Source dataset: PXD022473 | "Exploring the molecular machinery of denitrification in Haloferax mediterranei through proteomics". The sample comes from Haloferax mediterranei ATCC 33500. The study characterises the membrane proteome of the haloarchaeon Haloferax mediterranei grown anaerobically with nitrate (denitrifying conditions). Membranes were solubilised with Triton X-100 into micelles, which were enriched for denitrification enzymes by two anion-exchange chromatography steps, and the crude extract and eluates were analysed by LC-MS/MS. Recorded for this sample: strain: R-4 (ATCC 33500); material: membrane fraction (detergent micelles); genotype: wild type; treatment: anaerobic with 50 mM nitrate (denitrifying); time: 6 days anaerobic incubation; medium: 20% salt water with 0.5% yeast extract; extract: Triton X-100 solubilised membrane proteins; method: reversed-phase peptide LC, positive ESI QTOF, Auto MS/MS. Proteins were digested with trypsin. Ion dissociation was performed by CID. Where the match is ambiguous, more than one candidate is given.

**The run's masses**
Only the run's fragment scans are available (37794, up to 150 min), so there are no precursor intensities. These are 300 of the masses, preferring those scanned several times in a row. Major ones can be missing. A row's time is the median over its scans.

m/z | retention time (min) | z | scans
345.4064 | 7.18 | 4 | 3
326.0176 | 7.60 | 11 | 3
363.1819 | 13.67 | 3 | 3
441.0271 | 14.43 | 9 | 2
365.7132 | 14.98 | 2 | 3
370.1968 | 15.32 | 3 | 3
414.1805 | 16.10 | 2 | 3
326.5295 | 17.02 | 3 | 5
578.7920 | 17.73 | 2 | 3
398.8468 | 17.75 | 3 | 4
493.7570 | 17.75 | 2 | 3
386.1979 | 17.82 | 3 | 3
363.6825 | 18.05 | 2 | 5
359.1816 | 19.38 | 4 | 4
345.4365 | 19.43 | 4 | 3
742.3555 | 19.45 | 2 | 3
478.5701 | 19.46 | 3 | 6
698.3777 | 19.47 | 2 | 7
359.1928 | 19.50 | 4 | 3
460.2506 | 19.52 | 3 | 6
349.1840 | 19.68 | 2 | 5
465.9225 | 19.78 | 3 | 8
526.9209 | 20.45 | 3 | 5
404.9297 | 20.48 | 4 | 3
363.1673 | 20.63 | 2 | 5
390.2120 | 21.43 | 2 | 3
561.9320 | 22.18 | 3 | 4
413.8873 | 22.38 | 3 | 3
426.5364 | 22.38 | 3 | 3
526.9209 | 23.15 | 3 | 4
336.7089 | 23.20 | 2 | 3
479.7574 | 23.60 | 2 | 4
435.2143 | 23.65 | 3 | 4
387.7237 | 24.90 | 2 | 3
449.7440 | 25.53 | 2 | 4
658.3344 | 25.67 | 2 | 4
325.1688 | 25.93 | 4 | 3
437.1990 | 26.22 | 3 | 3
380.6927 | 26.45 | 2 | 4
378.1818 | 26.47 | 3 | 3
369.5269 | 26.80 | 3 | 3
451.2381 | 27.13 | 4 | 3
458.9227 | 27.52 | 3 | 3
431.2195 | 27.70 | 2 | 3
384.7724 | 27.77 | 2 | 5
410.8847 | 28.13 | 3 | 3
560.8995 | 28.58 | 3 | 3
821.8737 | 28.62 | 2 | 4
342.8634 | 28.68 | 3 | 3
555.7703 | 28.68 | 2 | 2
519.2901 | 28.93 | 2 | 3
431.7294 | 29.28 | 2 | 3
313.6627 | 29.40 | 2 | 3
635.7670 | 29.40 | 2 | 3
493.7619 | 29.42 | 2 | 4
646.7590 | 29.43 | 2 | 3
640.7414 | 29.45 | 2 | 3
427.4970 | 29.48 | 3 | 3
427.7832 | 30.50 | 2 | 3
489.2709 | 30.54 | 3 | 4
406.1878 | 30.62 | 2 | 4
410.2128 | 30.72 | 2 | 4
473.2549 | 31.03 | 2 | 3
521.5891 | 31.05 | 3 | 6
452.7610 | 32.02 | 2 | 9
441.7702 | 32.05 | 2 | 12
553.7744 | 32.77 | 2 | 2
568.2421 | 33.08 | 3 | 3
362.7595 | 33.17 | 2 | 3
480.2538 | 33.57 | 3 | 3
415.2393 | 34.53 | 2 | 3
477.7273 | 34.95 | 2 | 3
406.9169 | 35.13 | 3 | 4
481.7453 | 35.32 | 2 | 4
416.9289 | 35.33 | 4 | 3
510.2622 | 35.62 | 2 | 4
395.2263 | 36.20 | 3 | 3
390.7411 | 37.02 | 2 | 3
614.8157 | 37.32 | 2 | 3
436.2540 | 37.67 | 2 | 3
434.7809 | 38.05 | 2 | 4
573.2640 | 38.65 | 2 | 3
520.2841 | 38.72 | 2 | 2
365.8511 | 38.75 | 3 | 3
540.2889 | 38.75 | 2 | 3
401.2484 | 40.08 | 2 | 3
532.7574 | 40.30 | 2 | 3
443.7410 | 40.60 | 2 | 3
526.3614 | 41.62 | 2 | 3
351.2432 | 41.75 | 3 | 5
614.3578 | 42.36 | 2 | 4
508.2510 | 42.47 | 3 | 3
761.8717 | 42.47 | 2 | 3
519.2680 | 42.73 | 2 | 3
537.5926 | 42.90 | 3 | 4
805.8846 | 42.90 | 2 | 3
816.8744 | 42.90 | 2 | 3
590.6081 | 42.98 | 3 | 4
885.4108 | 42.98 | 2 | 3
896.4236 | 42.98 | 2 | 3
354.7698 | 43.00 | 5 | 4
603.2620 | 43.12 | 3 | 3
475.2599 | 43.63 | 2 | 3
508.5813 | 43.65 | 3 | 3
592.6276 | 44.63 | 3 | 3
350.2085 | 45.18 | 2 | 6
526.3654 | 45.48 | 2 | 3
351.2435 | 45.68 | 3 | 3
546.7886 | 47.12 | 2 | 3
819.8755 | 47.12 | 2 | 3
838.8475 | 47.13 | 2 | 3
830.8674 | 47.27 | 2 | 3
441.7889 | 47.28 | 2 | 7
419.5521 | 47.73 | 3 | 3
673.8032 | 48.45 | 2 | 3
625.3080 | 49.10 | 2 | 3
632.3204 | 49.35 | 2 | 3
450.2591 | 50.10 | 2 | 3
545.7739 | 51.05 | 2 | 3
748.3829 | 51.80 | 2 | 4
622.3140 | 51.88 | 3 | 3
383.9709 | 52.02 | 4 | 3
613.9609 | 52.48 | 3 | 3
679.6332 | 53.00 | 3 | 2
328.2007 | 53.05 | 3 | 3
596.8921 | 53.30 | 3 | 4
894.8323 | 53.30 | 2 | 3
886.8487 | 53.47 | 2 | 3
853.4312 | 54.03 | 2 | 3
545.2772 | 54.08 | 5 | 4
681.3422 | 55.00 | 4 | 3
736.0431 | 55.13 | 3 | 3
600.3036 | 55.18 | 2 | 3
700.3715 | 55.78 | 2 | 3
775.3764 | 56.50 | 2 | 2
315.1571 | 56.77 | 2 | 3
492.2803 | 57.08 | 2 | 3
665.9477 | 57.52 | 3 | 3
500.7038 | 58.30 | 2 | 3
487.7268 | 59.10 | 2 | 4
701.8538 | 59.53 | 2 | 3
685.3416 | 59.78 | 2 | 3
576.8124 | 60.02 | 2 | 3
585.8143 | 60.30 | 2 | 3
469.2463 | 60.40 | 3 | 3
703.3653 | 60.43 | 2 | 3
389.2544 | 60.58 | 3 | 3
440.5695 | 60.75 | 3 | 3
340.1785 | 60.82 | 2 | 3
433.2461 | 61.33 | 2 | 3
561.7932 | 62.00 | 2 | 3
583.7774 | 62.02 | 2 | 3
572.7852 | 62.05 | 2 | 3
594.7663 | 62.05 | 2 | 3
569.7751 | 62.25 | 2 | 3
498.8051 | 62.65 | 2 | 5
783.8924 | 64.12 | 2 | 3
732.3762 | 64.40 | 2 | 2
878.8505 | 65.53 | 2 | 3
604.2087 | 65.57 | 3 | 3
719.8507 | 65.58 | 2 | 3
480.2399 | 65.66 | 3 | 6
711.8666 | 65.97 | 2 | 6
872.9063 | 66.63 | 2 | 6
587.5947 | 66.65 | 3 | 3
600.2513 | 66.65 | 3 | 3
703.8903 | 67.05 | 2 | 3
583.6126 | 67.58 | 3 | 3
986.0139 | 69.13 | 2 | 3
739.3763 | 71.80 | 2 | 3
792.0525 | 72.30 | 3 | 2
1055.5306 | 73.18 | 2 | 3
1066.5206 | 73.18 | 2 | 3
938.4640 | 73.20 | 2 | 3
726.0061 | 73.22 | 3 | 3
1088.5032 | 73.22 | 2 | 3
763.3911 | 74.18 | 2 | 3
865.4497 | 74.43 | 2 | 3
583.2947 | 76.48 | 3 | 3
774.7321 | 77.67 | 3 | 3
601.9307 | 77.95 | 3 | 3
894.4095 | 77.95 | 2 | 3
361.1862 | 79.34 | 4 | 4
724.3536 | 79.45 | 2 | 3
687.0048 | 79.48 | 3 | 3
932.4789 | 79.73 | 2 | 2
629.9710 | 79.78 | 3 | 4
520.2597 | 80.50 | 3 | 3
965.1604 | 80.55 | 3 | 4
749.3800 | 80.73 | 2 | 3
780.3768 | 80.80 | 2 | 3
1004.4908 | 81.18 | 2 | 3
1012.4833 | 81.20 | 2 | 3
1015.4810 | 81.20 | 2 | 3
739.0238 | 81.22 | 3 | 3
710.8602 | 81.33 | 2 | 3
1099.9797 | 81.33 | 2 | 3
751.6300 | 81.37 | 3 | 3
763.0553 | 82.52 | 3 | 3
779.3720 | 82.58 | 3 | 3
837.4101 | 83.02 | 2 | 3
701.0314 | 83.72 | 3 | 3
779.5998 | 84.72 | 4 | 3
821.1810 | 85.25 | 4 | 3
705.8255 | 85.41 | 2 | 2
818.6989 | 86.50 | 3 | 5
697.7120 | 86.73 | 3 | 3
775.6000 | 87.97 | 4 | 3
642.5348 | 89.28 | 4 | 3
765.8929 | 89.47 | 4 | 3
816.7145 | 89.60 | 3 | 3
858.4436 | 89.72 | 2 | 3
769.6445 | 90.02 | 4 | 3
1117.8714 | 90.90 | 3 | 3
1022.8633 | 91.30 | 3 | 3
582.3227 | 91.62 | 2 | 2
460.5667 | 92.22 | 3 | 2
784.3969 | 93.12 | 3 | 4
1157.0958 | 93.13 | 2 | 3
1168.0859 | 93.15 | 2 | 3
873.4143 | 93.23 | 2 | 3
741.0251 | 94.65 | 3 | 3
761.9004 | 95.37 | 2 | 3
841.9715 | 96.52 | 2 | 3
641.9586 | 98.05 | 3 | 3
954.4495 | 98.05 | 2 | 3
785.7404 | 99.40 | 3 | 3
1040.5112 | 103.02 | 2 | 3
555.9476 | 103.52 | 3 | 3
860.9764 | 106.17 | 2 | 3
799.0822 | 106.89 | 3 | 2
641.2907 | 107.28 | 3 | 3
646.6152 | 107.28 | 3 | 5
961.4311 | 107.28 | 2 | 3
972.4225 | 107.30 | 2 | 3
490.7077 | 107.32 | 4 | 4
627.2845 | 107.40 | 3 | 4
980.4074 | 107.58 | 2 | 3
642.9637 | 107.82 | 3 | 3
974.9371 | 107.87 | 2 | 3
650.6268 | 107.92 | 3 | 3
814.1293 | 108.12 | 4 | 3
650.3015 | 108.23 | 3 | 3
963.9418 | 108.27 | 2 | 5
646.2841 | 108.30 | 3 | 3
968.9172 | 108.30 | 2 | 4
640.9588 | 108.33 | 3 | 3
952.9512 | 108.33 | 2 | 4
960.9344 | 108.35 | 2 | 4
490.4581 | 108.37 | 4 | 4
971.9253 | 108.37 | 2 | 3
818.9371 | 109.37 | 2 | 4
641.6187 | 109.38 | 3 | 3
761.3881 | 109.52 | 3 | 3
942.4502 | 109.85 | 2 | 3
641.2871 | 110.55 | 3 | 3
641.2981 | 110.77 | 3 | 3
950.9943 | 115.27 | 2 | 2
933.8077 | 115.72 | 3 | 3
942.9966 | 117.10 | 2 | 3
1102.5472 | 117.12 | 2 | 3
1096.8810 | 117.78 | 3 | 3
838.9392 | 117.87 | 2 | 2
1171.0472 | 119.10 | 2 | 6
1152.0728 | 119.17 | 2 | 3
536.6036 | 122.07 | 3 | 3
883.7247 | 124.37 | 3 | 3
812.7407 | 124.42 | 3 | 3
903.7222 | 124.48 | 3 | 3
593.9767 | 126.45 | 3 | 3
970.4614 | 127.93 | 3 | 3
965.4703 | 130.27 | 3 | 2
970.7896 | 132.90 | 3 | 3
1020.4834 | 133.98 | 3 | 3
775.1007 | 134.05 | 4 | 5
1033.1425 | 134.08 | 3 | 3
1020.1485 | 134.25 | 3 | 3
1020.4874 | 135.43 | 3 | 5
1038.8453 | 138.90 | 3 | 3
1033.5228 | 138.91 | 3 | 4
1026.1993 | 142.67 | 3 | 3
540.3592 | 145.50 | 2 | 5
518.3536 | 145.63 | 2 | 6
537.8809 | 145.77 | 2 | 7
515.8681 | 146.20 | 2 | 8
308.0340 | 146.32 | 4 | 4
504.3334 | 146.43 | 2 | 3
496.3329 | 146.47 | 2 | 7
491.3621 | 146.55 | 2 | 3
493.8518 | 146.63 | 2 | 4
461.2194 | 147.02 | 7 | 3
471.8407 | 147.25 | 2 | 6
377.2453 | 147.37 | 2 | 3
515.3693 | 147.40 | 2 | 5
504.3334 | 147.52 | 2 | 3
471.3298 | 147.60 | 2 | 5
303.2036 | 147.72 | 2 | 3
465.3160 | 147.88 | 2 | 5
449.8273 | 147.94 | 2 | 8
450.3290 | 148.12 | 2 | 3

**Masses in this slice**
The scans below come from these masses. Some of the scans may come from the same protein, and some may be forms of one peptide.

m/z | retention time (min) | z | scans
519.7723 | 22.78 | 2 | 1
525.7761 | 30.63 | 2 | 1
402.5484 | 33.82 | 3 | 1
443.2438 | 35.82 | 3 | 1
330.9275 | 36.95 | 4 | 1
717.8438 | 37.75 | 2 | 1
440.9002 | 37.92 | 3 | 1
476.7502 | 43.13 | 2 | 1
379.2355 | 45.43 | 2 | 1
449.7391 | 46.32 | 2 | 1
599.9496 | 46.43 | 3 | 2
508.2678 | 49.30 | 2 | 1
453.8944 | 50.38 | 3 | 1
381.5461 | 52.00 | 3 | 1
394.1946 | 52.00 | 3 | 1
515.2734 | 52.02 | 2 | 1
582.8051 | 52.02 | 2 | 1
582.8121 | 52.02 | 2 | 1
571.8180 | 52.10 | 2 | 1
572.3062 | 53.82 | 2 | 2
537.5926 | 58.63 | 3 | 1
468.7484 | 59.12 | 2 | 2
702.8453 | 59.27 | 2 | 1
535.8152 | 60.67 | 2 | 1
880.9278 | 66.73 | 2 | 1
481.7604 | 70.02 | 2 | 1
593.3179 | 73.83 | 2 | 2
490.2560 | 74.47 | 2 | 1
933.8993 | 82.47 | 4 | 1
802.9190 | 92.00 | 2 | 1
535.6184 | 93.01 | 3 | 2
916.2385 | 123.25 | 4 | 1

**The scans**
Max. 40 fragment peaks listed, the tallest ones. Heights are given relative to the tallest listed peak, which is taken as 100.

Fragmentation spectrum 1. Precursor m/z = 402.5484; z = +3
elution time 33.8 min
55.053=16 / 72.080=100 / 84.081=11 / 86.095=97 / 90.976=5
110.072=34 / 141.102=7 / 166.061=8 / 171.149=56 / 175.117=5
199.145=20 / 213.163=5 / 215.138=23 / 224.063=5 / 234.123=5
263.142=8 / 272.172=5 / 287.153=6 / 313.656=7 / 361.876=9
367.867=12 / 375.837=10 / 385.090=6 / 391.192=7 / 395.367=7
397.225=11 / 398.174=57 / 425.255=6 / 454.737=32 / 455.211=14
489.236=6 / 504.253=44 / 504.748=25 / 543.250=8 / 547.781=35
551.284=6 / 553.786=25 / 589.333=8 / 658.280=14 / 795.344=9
Likeliest peptide: unassigned

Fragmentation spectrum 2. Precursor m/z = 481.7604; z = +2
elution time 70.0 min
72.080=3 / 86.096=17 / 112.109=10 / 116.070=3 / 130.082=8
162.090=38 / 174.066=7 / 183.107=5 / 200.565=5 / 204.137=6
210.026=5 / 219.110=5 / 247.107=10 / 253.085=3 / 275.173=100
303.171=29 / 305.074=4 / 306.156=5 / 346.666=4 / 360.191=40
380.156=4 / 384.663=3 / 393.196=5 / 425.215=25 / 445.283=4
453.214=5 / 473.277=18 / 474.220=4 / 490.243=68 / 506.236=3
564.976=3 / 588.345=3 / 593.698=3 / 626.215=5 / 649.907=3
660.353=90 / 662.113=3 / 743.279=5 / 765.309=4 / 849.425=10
Likeliest peptide: unknown

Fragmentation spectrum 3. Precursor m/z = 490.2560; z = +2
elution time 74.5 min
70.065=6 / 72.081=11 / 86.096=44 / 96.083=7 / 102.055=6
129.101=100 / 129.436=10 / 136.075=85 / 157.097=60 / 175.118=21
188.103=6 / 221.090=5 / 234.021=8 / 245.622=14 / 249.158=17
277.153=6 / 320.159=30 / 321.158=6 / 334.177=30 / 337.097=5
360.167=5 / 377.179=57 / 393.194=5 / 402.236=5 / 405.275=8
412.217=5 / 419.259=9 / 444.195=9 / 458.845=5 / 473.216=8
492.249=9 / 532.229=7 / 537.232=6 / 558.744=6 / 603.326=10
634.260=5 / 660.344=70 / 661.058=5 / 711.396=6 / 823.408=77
Likeliest peptide: (+43.01)-IYGLPSMR [probable, 90%]
Source protein: Nitrous-oxide reductase (nosZ, I3R9L6)
Explained peaks: {"imm P": 70.065, "imm L/I": 86.096, "a1": 129.101, "imm Y": 136.075, "b1": 157.097, "y1": 175.118, "int(YG)": 221.090, "y4++": 245.622, "b2": 320.159, "int(YGL)": 334.177, "b3": 377.179, "y3": 393.194, "y4-NH3": 473.216, "y5": 603.326, "y6": 660.344, "y7": 823.408}

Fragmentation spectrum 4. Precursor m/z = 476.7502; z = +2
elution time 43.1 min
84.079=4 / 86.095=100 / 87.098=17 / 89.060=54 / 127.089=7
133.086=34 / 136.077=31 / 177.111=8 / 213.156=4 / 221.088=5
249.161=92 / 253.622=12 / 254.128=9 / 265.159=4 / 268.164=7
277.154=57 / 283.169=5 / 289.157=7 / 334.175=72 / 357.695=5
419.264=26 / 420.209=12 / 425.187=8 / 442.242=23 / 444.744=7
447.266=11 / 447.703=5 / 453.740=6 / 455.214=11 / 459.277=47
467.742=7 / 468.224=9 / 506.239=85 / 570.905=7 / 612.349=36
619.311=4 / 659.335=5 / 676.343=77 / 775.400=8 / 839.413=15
Likeliest peptide: IYGLPSM(+15.99)R [confident, 99%]
Source protein: Nitrous-oxide reductase (nosZ, I3R9L6)
Explained peaks: {"imm L/I": 86.095, "imm L/I isotope": 87.098, "imm Y": 136.077, "a2": 249.161, "y4++": 253.622, "int(GLP)": 268.164, "b2": 277.154, "b3": 334.175, "a4": 419.264, "y7++": 420.209, "y4-CH4SO": 442.242, "b4": 447.266, "prec-H2O++": 467.742, "y4": 506.239, "y6-CH4SO": 612.349, "y5": 619.311, "y6": 676.343, "y7": 839.413}

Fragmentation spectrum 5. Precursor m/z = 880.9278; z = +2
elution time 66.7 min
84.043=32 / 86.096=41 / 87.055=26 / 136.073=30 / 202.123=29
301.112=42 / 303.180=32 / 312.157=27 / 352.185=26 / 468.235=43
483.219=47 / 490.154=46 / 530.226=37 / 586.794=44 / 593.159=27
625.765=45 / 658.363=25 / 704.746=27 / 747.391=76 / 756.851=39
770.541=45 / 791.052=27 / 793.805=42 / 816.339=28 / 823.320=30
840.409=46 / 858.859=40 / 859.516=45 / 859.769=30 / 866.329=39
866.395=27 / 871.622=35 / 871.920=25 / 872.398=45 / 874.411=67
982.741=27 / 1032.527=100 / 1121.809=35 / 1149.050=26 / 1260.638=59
Likeliest peptide: GNETVDIDGITETIQR [probable, 90%]
Source protein: acetate--CoA ligase (ADP-forming) (HFX_0998, I3R3A6)
Explained peaks: {"imm E-H2O": 84.043, "imm L/I": 86.096, "imm N": 87.055, "b3": 301.112, "y2": 303.180, "b5-H2O": 483.219, "y6": 747.391, "prec-H2O++": 871.920, "y9": 1032.527, "y11": 1260.638}

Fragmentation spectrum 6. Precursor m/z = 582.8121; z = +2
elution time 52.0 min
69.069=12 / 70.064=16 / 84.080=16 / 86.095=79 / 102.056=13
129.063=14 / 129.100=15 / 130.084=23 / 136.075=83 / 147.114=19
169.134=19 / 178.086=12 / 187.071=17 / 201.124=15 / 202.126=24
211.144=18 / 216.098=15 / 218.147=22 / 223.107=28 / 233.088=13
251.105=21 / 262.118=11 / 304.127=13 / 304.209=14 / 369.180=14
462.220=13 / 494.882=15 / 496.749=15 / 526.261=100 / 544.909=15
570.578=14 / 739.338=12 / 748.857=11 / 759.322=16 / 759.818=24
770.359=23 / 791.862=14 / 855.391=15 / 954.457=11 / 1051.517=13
Likeliest peptide: IPVFNPEQAK and a sodium ion in place of a proton (+21.982 Da), position not fixed by the fragments [probable, 90%]
Source protein: Nitrous-oxide reductase (nosZ, I3R9L6)
Explained peaks: {"imm P": 70.064, "imm K-NH3": 84.080, "imm L/I": 86.095, "y1-H2O": 129.100, "y1-NH3": 130.084, "y1": 147.114, "y2-NH3": 201.124, "b2": 211.144, "y2": 218.147, "y9++": 526.261, "y7": 855.391, "y8": 954.457, "y9": 1051.517}

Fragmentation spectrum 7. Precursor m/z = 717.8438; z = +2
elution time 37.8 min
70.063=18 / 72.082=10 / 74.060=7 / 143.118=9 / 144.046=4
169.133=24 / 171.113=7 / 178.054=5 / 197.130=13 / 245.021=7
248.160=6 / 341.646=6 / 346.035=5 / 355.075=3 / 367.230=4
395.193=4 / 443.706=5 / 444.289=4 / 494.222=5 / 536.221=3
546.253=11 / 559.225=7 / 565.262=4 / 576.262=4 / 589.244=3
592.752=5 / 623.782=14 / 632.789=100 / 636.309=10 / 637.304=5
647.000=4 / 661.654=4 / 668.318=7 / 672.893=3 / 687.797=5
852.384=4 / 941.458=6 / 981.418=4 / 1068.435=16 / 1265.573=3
Likeliest peptide: VAPVSESEAADMTK [confident, 99%]
Source protein: acetate--CoA ligase (ADP-forming) (HFX_0998, I3R3A6)
Explained peaks: {"imm P": 70.063, "imm V": 72.082, "imm T": 74.060, "a2": 143.118, "int(PV-CO)": 169.133, "b2": 171.113, "int(PV)": 197.130, "y2": 248.160, "b4": 367.230, "y4": 494.222, "y5": 565.262, "y12-H2O++": 623.782, "y12++": 632.789, "y6": 636.309, "y13++": 668.318, "y8": 852.384, "b10": 941.458, "y9": 981.418, "y10": 1068.435}

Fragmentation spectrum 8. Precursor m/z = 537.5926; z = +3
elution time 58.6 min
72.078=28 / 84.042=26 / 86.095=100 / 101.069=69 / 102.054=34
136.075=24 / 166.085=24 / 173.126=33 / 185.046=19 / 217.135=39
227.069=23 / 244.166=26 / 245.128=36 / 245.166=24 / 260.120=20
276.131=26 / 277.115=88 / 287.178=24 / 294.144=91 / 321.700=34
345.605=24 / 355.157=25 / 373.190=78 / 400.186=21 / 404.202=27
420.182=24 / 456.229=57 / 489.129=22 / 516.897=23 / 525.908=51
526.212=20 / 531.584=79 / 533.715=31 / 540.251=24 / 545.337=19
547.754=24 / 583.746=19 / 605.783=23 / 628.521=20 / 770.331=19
Likeliest peptide: unknown

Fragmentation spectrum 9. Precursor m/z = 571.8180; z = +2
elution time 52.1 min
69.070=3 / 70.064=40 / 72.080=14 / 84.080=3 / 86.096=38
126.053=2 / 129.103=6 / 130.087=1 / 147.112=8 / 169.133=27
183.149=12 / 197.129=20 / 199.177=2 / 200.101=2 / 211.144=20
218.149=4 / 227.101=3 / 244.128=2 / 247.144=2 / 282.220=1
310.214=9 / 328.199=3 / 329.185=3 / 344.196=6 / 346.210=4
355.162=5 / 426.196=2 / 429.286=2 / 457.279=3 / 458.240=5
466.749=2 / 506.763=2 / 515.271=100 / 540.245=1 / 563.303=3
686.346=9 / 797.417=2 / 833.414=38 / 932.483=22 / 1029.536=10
Relative to scan 6, the neutral mass is about 21.99 Da lighter. The peaks in common include scan 6's b2, y1 and y2. Moved by the same mass, divided by the ion's charge: scan 6's y7 to 833.414, y8 to 932.483, y9 to 1029.536, y9++ to 515.271.
Likeliest peptide: IPVFNPEQAK [confident, 99%]
Source protein: Nitrous-oxide reductase (nosZ, I3R9L6)
Explained peaks: {"imm P": 70.064, "imm V": 72.080, "imm K-NH3": 84.080, "imm L/I": 86.096, "y1-H2O": 129.103, "y1-NH3": 130.087, "y1": 147.112, "int(PV-CO)": 169.133, "a2": 183.149, "int(PV)": 197.129, "int(QA)": 200.101, "b2": 211.144, "y2": 218.149, "int(PE)": 227.101, "int(VF)": 247.144, "a3": 282.220, "b3": 310.214, "y3-H2O": 328.199, "y3-NH3": 329.185, "int(PVF)": 344.196, "y3": 346.210, "int(PEQ)": 355.162, "int(PEQA)": 426.196, "a4": 429.286, "b4": 457.279, "int(PVFN)": 458.240, "y8++": 466.749, "y9-NH3++": 506.763, "y9++": 515.271, "prec-NH3++": 563.303, "y6": 686.346, "b7": 797.417, "y7": 833.414, "y8": 932.483, "y9": 1029.536}

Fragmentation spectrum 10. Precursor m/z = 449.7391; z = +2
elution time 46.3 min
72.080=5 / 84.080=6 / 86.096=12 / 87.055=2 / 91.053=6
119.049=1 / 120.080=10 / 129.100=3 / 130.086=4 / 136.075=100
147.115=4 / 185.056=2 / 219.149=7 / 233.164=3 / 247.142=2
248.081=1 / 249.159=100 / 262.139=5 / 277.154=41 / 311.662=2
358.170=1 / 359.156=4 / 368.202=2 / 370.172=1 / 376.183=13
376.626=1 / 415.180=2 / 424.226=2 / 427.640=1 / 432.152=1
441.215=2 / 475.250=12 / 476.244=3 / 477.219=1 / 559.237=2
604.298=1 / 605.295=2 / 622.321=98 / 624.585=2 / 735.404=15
Likeliest peptide: YLFVNDK [confident, 99%]
Source protein: Nitrous-oxide reductase (nosZ, I3R9L6)
Explained peaks: {"imm V": 72.080, "imm K-NH3": 84.080, "imm L/I": 86.096, "imm N": 87.055, "imm F": 120.080, "y1-NH3": 130.086, "imm Y": 136.075, "y1": 147.115, "int(FV-CO)": 219.149, "int(FV)": 247.142, "a2": 249.159, "y2": 262.139, "b2": 277.154, "y5++": 311.662, "y3-H2O": 358.170, "y3-NH3": 359.156, "y6++": 368.202, "y3": 376.183, "b3": 424.226, "y4": 475.250, "y5-NH3": 605.295, "y5": 622.321, "y6": 735.404}

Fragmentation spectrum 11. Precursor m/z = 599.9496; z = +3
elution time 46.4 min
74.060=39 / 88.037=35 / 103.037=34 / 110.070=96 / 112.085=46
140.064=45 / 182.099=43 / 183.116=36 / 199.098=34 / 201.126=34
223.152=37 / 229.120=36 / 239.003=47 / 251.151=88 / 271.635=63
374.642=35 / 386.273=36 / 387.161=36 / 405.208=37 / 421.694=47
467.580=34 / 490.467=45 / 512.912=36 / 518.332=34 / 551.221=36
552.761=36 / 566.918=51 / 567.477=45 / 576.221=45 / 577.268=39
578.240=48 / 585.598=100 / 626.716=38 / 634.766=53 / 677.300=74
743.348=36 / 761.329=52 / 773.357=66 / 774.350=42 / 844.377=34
Likeliest peptide: TPDLEATIDAGDGHTER [possible, 60%]
Source protein: Uncharacterized protein (HFX_4122, I3R9A3), if the peptide is right
Explained peaks: {"a1": 74.060, "imm H": 110.070, "y4++": 271.635, "y3": 405.208, "y8++": 421.694, "y11-H2O++": 577.268, "y13-H2O++": 677.300}

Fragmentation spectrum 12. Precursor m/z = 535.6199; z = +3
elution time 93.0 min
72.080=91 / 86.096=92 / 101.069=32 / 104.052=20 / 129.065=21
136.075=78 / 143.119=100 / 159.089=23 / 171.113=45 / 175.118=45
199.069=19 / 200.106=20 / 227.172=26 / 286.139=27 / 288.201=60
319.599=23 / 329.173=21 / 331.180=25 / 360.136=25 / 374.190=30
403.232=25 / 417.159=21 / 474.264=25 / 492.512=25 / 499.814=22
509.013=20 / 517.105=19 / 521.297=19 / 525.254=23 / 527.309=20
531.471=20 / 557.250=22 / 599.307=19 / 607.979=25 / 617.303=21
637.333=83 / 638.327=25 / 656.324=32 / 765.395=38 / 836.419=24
Likeliest peptide: AVDGLEALAQYADIR [confident, 99%]
Source protein: acetate--CoA ligase (ADP-forming) (HFX_0998, I3R3A6)
Explained peaks: {"imm V": 72.080, "imm L/I": 86.096, "imm Y": 136.075, "a2": 143.119, "b2": 171.113, "y1": 175.118, "b3": 286.139, "y2": 288.201, "y6-H2O++": 374.190, "y3": 403.232, "y4": 474.264, "y5": 637.333, "b7": 656.324, "y6": 765.395, "y7": 836.419}

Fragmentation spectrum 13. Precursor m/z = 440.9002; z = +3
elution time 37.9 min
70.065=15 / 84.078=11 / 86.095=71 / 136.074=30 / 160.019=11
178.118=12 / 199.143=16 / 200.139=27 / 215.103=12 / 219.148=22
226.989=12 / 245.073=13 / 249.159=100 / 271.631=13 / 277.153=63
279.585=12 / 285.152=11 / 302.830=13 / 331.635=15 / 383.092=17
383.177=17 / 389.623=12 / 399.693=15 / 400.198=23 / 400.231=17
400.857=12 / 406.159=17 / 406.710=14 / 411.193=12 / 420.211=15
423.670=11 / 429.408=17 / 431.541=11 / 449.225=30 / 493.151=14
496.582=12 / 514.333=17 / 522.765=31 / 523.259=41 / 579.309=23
Likeliest peptide: unassigned

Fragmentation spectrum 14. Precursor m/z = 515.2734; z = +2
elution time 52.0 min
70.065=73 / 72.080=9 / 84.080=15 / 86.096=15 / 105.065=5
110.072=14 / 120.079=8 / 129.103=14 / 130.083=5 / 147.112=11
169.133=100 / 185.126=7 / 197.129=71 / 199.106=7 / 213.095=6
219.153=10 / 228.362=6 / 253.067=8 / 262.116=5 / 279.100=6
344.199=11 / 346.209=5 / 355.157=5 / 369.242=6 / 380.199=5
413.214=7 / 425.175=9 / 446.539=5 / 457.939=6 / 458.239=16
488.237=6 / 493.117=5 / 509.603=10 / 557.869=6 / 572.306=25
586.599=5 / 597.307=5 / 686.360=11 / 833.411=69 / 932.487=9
Relative to scan 9, the neutral mass is about 113.09 Da lighter. The peaks in common include that scan's y1, y3, y6, y7 and y8. Shifted by that mass: scan 9's b3 to 197.129 (b2 here), b4 to 344.199 (b3 here).
Likeliest peptide: PVFNPEQAK [confident, 99%]
Source protein: Nitrous-oxide reductase (nosZ, I3R9L6)
Explained peaks: {"imm P": 70.065, "imm V": 72.080, "imm K-NH3": 84.080, "imm F": 120.079, "y1-H2O": 129.103, "y1": 147.112, "a2": 169.133, "b2": 197.129, "b3": 344.199, "y3": 346.209, "b4": 458.239, "y5": 572.306, "y6": 686.360, "y7": 833.411, "y8": 932.487}

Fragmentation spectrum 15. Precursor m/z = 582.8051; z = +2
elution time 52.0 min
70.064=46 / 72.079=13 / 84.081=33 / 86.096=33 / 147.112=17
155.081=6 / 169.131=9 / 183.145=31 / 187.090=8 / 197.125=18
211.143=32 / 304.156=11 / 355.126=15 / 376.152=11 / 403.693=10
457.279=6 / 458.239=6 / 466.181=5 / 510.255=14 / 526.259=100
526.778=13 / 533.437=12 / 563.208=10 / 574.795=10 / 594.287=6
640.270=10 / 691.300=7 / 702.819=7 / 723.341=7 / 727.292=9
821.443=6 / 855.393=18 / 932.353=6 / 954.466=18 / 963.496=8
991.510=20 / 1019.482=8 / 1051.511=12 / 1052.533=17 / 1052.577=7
The same precursor as scan 6 and at about the same time. The peaks in common include that scan's b2, y1, y7, y8, y9 and y9++.
Likeliest peptide: IPVFNPEQAK + a sodium ion in place of a proton (+21.982 Da) (site open) [probable, 90%]
Source protein: Nitrous-oxide reductase (nosZ, I3R9L6)
Explained peaks: {"imm P": 70.064, "imm V": 72.079, "imm K-NH3": 84.081, "imm L/I": 86.096, "y1": 147.112, "b2": 211.143, "b4": 457.279, "int(PVFN)": 458.239, "y9++": 526.259, "y5": 594.287, "y6-NH3": 691.300, "y7": 855.393, "y8": 954.466, "y9": 1051.511}

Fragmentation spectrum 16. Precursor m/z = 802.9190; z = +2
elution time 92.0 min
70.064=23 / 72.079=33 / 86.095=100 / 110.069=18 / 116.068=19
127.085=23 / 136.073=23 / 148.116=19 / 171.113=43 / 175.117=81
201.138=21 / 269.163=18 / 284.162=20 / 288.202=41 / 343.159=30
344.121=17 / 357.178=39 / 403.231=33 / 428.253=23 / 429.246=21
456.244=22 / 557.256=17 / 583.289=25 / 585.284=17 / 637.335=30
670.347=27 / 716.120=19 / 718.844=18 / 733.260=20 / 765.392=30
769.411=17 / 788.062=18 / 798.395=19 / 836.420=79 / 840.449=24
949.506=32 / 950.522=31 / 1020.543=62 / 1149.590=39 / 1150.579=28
Same neutral mass as scan 12, in a different charge state. Recurring here: scan 12's b2, y1, y2, y3, y5, y6 and y7.
Likeliest peptide: AVDGLEALAQYADIR [confident, 99%]
Source protein: acetate--CoA ligase (ADP-forming) (HFX_0998, I3R3A6)
Explained peaks: {"imm V": 72.079, "imm L/I": 86.095, "imm Y": 136.073, "b2": 171.113, "y1": 175.117, "y2": 288.202, "b4": 343.159, "y3": 403.231, "b5": 456.244, "b6": 585.284, "y5": 637.335, "y6": 765.392, "b8": 769.411, "y7": 836.420, "b9": 840.449, "y8": 949.506, "y9": 1020.543, "y10": 1149.590}

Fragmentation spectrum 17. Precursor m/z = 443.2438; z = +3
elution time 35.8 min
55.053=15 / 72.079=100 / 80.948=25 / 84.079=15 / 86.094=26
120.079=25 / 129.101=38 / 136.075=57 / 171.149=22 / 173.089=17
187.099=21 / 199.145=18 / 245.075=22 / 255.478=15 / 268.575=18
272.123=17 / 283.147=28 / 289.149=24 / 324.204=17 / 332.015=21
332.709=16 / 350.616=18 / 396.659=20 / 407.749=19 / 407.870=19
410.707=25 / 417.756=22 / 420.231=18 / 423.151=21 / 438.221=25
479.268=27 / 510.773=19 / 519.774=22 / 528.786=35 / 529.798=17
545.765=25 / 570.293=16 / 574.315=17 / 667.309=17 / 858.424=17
Likeliest peptide: DGVVVSTSASLHR [possible, 60%]
Source protein: Uncharacterized protein (HFX_4122, I3R9A3), if the peptide is right
Explained peaks: {"imm V": 72.079, "imm L/I": 86.094, "b3": 272.123, "y9++": 479.268, "y10++": 528.786}

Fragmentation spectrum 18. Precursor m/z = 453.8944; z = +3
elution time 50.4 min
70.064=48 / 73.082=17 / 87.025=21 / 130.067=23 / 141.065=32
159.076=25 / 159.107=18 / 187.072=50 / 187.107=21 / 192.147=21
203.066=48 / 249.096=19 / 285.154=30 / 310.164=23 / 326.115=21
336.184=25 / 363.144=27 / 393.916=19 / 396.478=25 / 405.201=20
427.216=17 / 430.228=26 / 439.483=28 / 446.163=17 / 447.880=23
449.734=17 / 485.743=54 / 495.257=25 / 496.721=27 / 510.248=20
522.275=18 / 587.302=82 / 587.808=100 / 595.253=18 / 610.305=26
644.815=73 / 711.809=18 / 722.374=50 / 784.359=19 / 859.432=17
Likeliest peptide: ADSVQHLFDTAR [probable, 90%]
Source protein: acetate--CoA ligase (ADP-forming) (HFX_0998, I3R3A6)
Explained peaks: {"a2": 159.076, "b2": 187.072, "y7++": 430.228, "y8-NH3++": 485.743, "y10++": 587.302, "y10++ isotope": 587.808, "y11++": 644.815, "y6": 722.374, "y7": 859.432}

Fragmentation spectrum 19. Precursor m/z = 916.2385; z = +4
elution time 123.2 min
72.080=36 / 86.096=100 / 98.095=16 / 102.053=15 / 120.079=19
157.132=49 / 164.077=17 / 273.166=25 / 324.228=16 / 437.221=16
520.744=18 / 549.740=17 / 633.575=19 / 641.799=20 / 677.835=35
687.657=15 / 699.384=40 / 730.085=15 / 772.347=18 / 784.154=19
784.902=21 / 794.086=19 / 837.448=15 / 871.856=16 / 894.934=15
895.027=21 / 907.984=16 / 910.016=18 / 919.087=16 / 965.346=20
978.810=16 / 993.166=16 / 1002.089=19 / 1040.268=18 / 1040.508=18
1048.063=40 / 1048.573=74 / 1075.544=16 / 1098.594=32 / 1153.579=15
Likeliest peptide: ALDGGGLANAAEIEALTPLLINIAQHNDGLHDLGVR [possible, 60%]
Source protein: F420-dependent NADP reductase (npdG, I3R1M5), if the peptide is right
Explained peaks: {"imm V": 72.080, "imm L/I": 86.096, "a2": 157.132, "int(PLL)": 324.228, "b12": 1040.508, "y19++": 1048.063, "y19++ isotope": 1048.573, "y20++": 1098.594, "b13": 1153.579}

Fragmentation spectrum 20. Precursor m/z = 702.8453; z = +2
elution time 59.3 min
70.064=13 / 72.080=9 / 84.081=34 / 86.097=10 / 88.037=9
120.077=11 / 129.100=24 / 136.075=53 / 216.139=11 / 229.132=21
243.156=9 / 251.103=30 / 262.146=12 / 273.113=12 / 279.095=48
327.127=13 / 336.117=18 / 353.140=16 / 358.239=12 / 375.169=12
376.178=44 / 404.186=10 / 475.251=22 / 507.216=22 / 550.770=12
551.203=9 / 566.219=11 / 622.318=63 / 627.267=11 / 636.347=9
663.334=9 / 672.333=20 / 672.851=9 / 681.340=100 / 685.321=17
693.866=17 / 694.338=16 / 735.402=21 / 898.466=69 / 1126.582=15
Against scan 10, the neutral mass is about 506.21 Da heavier. Shared peaks include that scan's y3, y4, y5 and y6.
Likeliest peptide: YDGK(+43.01)YLFVNDK [probable, 90%]
Source protein: Nitrous-oxide reductase (nosZ, I3R9L6)
Explained peaks: {"imm V": 72.080, "imm K-NH3": 84.081, "imm L/I": 86.097, "imm D": 88.037, "imm F": 120.077, "y1-H2O": 129.100, "imm Y": 136.075, "a2": 251.103, "b2": 279.095, "b5-NH3++": 327.127, "b3": 336.117, "y3": 376.178, "y4": 475.251, "b4": 507.216, "y5": 622.318, "prec-NH3++": 694.338, "y6": 735.402, "y7": 898.466, "y9": 1126.582}

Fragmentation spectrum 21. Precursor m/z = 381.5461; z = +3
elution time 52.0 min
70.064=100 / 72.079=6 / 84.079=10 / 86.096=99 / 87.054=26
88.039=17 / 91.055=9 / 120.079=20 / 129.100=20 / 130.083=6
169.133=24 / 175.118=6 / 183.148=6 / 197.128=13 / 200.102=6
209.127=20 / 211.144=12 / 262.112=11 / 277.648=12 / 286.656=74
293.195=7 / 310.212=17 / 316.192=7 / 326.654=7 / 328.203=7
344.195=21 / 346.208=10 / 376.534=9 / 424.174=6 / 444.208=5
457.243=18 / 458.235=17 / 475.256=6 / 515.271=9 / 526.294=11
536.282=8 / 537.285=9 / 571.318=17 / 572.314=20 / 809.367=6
The same neutral mass as scan 9, in a different charge state and at about the same time. Recurring here: scan 9's b2, b3, y3 and y9++.
Likeliest peptide: IPVFNPEQAK [confident, 99%]
Source protein: Nitrous-oxide reductase (nosZ, I3R9L6)
Explained peaks: {"imm P": 70.064, "imm V": 72.079, "imm L/I": 86.096, "imm N": 87.054, "imm F": 120.079, "int(PV-CO)": 169.133, "a2": 183.148, "int(PV)": 197.128, "int(QA)": 200.102, "b2": 211.144, "y5-H2O++": 277.648, "y5++": 286.656, "b3": 310.212, "int(PVF)": 344.195, "y3": 346.208, "y4-H2O": 457.243, "y8-NH3++": 458.235, "y4": 475.256, "y9++": 515.271, "b5": 571.318}

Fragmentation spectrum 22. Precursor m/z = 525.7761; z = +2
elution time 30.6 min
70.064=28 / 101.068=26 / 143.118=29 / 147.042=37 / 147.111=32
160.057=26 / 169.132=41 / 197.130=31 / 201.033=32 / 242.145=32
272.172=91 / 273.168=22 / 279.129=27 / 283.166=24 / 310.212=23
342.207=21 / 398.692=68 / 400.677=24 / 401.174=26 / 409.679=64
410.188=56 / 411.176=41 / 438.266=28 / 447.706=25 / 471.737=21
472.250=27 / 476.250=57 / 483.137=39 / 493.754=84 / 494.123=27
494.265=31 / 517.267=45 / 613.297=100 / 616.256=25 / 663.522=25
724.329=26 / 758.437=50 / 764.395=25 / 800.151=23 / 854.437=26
Likeliest peptide: VPLQPDEPR [probable, 90%]
Source protein: Uncharacterized protein (HFX_4122, I3R9A3)
Explained peaks: {"imm P": 70.064, "a2": 169.132, "b2": 197.130, "y2": 272.172, "b3": 310.212, "b4": 438.266, "y8++": 476.250, "prec-NH3++": 517.267, "y5": 613.297, "y6-NH3": 724.329, "y7": 854.437}

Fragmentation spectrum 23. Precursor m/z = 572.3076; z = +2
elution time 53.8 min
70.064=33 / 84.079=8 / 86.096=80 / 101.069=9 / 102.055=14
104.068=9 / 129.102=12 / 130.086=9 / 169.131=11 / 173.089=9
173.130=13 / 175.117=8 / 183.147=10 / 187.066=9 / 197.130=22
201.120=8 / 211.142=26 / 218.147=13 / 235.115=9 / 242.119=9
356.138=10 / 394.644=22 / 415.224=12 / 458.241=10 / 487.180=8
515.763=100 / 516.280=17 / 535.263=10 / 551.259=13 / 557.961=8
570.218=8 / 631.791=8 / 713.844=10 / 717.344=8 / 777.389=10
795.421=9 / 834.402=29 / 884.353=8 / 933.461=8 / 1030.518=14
Likeliest peptide: IPVFN(+0.98)PEQAK [possible, 40%] / IPVFNPEQ(+0.98)AK [unlikely, 30%]
Source protein: Nitrous-oxide reductase (nosZ, I3R9L6), if the peptide is right
Explained peaks (best match): {"imm P": 70.064, "imm K-NH3": 84.079, "imm L/I": 86.096, "imm Q": 101.069, "imm E": 102.055, "y1-H2O": 129.102, "y1-NH3": 130.086, "int(PV-CO)": 169.131, "a2": 183.147, "int(PV)": 197.130, "y2-NH3": 201.120, "b2": 211.142, "y2": 218.147, "y9++": 515.763, "y7": 834.402, "y8": 933.461, "y9": 1030.518}

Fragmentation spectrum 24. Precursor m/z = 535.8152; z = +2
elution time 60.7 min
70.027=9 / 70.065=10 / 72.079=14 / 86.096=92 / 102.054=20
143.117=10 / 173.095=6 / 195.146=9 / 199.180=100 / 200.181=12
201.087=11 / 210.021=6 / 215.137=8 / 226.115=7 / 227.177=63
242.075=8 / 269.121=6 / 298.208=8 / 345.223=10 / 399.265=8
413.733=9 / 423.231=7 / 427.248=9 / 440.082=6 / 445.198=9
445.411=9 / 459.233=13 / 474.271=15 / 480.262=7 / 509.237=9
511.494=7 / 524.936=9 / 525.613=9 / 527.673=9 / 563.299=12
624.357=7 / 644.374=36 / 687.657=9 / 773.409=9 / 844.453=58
Likeliest peptide: LLAEGIEGLR [confident, 99%]
Source protein: F420-dependent NADP reductase (npdG, I3R1M5)
Explained peaks: {"imm L/I": 86.096, "imm E": 102.054, "a2": 199.180, "a2 isotope": 200.181, "int(AE)": 201.087, "b2": 227.177, "b3": 298.208, "y3": 345.223, "y8-H2O++": 413.733, "b4": 427.248, "y4": 474.271, "y6": 644.374, "y7": 773.409, "y8": 844.453}

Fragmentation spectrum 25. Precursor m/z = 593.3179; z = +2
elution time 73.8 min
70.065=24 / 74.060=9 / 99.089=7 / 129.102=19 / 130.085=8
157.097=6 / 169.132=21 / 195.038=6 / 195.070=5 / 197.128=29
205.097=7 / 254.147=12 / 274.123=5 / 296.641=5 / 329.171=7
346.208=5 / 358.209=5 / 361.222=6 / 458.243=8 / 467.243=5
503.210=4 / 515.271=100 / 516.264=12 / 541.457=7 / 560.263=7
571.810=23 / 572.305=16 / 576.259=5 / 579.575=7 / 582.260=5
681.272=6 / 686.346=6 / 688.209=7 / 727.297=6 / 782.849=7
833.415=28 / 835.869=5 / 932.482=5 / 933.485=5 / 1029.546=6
Against scan 9, this peptide measures about 43.00 Da heavier. Shared peaks include that scan's y3, y6, y7, y8 and y9++. Moved by the same mass: scan 9's b2 to 254.147.
Likeliest peptide: (+43.01)-IPVFNPEQAK [probable, 90%]
Source protein: Nitrous-oxide reductase (nosZ, I3R9L6)
Explained peaks: {"imm P": 70.065, "a1": 129.102, "y1-NH3": 130.085, "b1": 157.097, "int(PV-CO)": 169.132, "int(PV)": 197.128, "b2": 254.147, "y3": 346.208, "y9++": 515.271, "y5": 572.305, "y6": 686.346, "y7": 833.415, "y8": 932.482, "y8 isotope": 933.485}

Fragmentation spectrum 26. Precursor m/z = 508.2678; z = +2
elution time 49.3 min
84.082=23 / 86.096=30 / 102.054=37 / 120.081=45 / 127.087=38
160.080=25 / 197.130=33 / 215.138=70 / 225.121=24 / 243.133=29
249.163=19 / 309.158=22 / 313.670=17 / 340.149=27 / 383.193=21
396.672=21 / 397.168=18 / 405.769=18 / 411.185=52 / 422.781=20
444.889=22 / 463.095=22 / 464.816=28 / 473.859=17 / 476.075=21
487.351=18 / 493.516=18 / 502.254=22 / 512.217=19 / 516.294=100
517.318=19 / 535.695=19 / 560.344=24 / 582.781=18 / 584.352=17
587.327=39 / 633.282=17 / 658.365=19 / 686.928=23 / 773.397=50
Likeliest peptide: EIDAAPMLR [confident, 99%]
Source protein: acetate--CoA ligase (ADP-forming) (HFX_0998, I3R3A6)
Explained peaks: {"imm L/I": 86.096, "a1": 102.054, "a2": 215.138, "b2-H2O": 225.121, "b2": 243.133, "b3-H2O": 340.149, "b4-H2O": 411.185, "y4": 516.294, "y5": 587.327, "y6": 658.365, "y7": 773.397}

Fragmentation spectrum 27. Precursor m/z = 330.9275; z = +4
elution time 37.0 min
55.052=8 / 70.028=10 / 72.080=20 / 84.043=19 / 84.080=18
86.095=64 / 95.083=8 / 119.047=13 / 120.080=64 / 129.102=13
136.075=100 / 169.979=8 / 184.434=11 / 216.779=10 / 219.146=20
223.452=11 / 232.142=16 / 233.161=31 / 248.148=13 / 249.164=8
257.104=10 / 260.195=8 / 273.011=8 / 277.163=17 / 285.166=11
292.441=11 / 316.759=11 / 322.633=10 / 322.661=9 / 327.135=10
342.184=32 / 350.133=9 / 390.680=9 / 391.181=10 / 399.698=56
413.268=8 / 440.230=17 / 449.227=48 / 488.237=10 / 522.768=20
Likeliest peptide: YLFVN(+0.98)DKAHGR [probable, 90%]
Source protein: Nitrous-oxide reductase (nosZ, I3R9L6)
Explained peaks: {"imm V": 72.080, "imm K-NH3": 84.080, "imm L/I": 86.095, "imm F": 120.080, "imm Y": 136.075, "y2": 232.142, "a2": 249.164, "y6++": 342.184, "y7-NH3++": 391.181, "y7++": 399.698, "y4": 440.230, "y8++": 449.227, "y9++": 522.768}

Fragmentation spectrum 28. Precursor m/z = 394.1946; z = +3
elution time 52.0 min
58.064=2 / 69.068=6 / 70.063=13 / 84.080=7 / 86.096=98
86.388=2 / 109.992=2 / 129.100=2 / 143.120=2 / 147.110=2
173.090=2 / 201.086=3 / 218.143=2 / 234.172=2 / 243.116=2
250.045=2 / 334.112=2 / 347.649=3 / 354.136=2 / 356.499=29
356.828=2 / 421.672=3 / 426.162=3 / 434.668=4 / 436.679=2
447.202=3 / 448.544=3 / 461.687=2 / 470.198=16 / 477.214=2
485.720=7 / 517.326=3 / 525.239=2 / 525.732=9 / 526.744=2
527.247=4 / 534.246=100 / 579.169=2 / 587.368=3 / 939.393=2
Likeliest peptide: unassigned

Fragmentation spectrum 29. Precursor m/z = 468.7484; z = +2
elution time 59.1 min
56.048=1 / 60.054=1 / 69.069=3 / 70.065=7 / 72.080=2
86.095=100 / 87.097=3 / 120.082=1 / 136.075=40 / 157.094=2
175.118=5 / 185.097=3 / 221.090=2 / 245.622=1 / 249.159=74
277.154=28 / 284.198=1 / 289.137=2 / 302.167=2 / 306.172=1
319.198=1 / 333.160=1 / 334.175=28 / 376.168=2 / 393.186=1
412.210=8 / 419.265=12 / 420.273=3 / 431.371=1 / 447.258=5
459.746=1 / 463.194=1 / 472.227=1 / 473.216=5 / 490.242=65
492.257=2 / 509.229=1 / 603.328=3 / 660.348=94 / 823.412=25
Relative to scan 4, the neutral mass is about 16.00 Da lighter. Shared peaks include that scan's b2, b3 and b4. Moved by the same mass, divided by the ion's charge: scan 4's y4 to 490.242, y4++ to 245.622, y6 to 660.348, y7 to 823.412, y7++ to 412.210.
Likeliest peptide: IYGLPSMR [probable, 90%]
Source protein: Nitrous-oxide reductase (nosZ, I3R9L6)
Explained peaks: {"imm P": 70.065, "imm L/I": 86.095, "imm L/I isotope": 87.097, "imm Y": 136.075, "y1": 175.118, "int(YG)": 221.090, "y4++": 245.622, "a2": 249.159, "b2": 277.154, "y5++": 302.167, "b3": 334.175, "y3-NH3": 376.168, "y3": 393.186, "y7++": 412.210, "a4": 419.265, "b4": 447.258, "prec-H2O++": 459.746, "y4-H2O": 472.227, "y4-NH3": 473.216, "y4": 490.242, "y5": 603.328, "y6": 660.348, "y7": 823.412}

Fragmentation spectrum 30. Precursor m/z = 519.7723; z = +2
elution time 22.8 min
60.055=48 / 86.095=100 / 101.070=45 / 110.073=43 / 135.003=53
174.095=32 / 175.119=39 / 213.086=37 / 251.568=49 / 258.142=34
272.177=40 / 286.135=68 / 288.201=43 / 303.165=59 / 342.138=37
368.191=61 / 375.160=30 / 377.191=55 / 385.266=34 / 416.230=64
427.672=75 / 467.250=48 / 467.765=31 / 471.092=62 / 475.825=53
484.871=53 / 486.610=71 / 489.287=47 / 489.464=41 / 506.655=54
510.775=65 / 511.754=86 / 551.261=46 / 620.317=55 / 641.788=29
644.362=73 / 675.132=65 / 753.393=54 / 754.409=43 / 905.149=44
Likeliest peptide: not identified

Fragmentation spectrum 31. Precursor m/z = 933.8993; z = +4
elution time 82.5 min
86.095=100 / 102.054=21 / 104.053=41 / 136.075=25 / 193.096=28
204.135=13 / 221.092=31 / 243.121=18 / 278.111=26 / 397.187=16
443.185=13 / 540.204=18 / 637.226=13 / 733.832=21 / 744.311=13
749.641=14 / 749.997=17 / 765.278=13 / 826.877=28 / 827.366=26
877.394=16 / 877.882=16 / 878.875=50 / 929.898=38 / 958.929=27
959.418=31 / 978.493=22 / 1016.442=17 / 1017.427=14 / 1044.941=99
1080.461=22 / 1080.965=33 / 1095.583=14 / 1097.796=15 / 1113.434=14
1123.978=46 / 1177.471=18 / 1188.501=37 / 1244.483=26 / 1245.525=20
Likeliest peptide: GYGFDNQTTEMLESAGDYTWGDSHHPSLSETDGK [probable, 90%]
Source protein: Nitrous-oxide reductase (nosZ, I3R9L6)
Explained peaks: {"imm L/I": 86.095, "imm E": 102.054, "imm M": 104.053, "imm Y": 136.075, "a2": 193.096, "y2": 204.135, "b2": 221.092, "b3": 278.111, "b5": 540.204, "b6-NH3": 637.226, "y14++": 733.832, "b7-NH3": 765.278, "y15++": 826.877, "y16++": 877.394, "y32++++": 878.875, "y17++": 958.929, "y18++": 1016.442, "y19++": 1044.941, "y20++": 1080.461, "y20++ isotope": 1080.965, "b10": 1113.434, "y21++": 1123.978, "y22++": 1188.501, "b11": 1244.483}

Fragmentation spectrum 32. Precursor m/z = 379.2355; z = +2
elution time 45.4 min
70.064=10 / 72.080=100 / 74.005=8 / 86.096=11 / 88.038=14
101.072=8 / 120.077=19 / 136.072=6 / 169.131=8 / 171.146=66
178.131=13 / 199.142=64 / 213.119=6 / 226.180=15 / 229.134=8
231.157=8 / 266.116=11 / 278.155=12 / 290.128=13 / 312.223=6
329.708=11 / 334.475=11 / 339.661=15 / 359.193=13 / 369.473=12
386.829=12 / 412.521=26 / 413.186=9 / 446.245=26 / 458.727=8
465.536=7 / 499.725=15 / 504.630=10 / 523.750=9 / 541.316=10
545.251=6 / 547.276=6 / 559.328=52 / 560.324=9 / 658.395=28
Likeliest peptide: VVLPAMK [probable, 90%]
Source protein: acetate--CoA ligase (ADP-forming) (HFX_0998, I3R3A6)
Explained peaks: {"imm P": 70.064, "imm V": 72.080, "imm L/I": 86.096, "a2": 171.146, "b2": 199.142, "y2": 278.155, "b3": 312.223, "y4": 446.245, "y5": 559.328, "y6": 658.395}

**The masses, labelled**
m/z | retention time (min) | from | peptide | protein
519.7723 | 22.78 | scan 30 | unassigned | -
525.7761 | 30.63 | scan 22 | VPLQPDEPR | Uncharacterized protein (I3R9A3)
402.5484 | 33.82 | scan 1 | unassigned | -
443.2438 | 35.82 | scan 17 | DGVVVSTSASLHR (uncertain) | Uncharacterized protein (I3R9A3), if the peptide is right
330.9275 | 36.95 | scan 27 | YLFVN(+0.98)DKAHGR | nosZ
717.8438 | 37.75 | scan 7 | VAPVSESEAADMTK | acetate--CoA ligase (ADP-forming) (I3R3A6)
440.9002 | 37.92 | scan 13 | unassigned | -
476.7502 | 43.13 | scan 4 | IYGLPSM(+15.99)R | nosZ
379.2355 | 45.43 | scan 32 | VVLPAMK | acetate--CoA ligase (ADP-forming) (I3R3A6)
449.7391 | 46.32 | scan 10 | YLFVNDK | nosZ
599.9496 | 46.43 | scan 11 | TPDLEATIDAGDGHTER (uncertain) | Uncharacterized protein (I3R9A3), if the peptide is right
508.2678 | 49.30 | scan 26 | EIDAAPMLR | acetate--CoA ligase (ADP-forming) (I3R3A6)
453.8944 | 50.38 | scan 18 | ADSVQHLFDTAR | acetate--CoA ligase (ADP-forming) (I3R3A6)
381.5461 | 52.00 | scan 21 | IPVFNPEQAK | nosZ
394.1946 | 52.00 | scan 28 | unassigned | -
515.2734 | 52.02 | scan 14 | PVFNPEQAK | nosZ
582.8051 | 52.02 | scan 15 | IPVFNPEQAK with a sodium ion in place of a proton (+21.982 Da); the site is not settled | nosZ
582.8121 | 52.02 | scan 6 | IPVFNPEQAK + a sodium ion in place of a proton (+21.982 Da) (site open) | nosZ
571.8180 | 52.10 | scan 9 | IPVFNPEQAK | nosZ
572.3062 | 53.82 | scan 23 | IPVFN(+0.98)PEQAK (only a guess) | nosZ, if the peptide is right
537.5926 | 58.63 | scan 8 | unassigned | -
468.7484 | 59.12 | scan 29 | IYGLPSMR | nosZ
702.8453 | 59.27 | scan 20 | YDGK(+43.01)YLFVNDK | nosZ
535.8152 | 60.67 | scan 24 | LLAEGIEGLR | npdG
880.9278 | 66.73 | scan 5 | GNETVDIDGITETIQR | acetate--CoA ligase (ADP-forming) (I3R3A6)
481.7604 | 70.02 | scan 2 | unassigned | -
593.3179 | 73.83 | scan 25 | (+43.01)-IPVFNPEQAK | nosZ
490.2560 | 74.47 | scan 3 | (+43.01)-IYGLPSMR | nosZ
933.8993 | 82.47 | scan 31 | GYGFDNQTTEMLESAGDYTWGDSHHPSLSETDGK | nosZ
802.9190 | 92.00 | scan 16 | AVDGLEALAQYADIR | acetate--CoA ligase (ADP-forming) (I3R3A6)
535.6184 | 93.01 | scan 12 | AVDGLEALAQYADIR | acetate--CoA ligase (ADP-forming) (I3R3A6)
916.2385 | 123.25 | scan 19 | ALDGGGLANAAEIEALTPLLINIAQHNDGLHDLGVR (uncertain) | npdG, if the peptide is right

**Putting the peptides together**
- Scans 3, 4, 6, 9, 10, 14, 15, 20, 21, 25, 27, 29 and 31: 7 peptides of Nitrous-oxide reductase (nosZ, I3R9L6). These scans cover residues 123-130 and 135-193 of its 670 residues. Scan 23 may belong here too.
- Scans 5, 7, 12, 16, 18, 26 and 32: 6 peptides of acetate--CoA ligase (ADP-forming) (HFX_0998, I3R3A6). These scans cover residues 76-82, 274-285, 435-449, 616-638 and 642-657 of its 697 residues.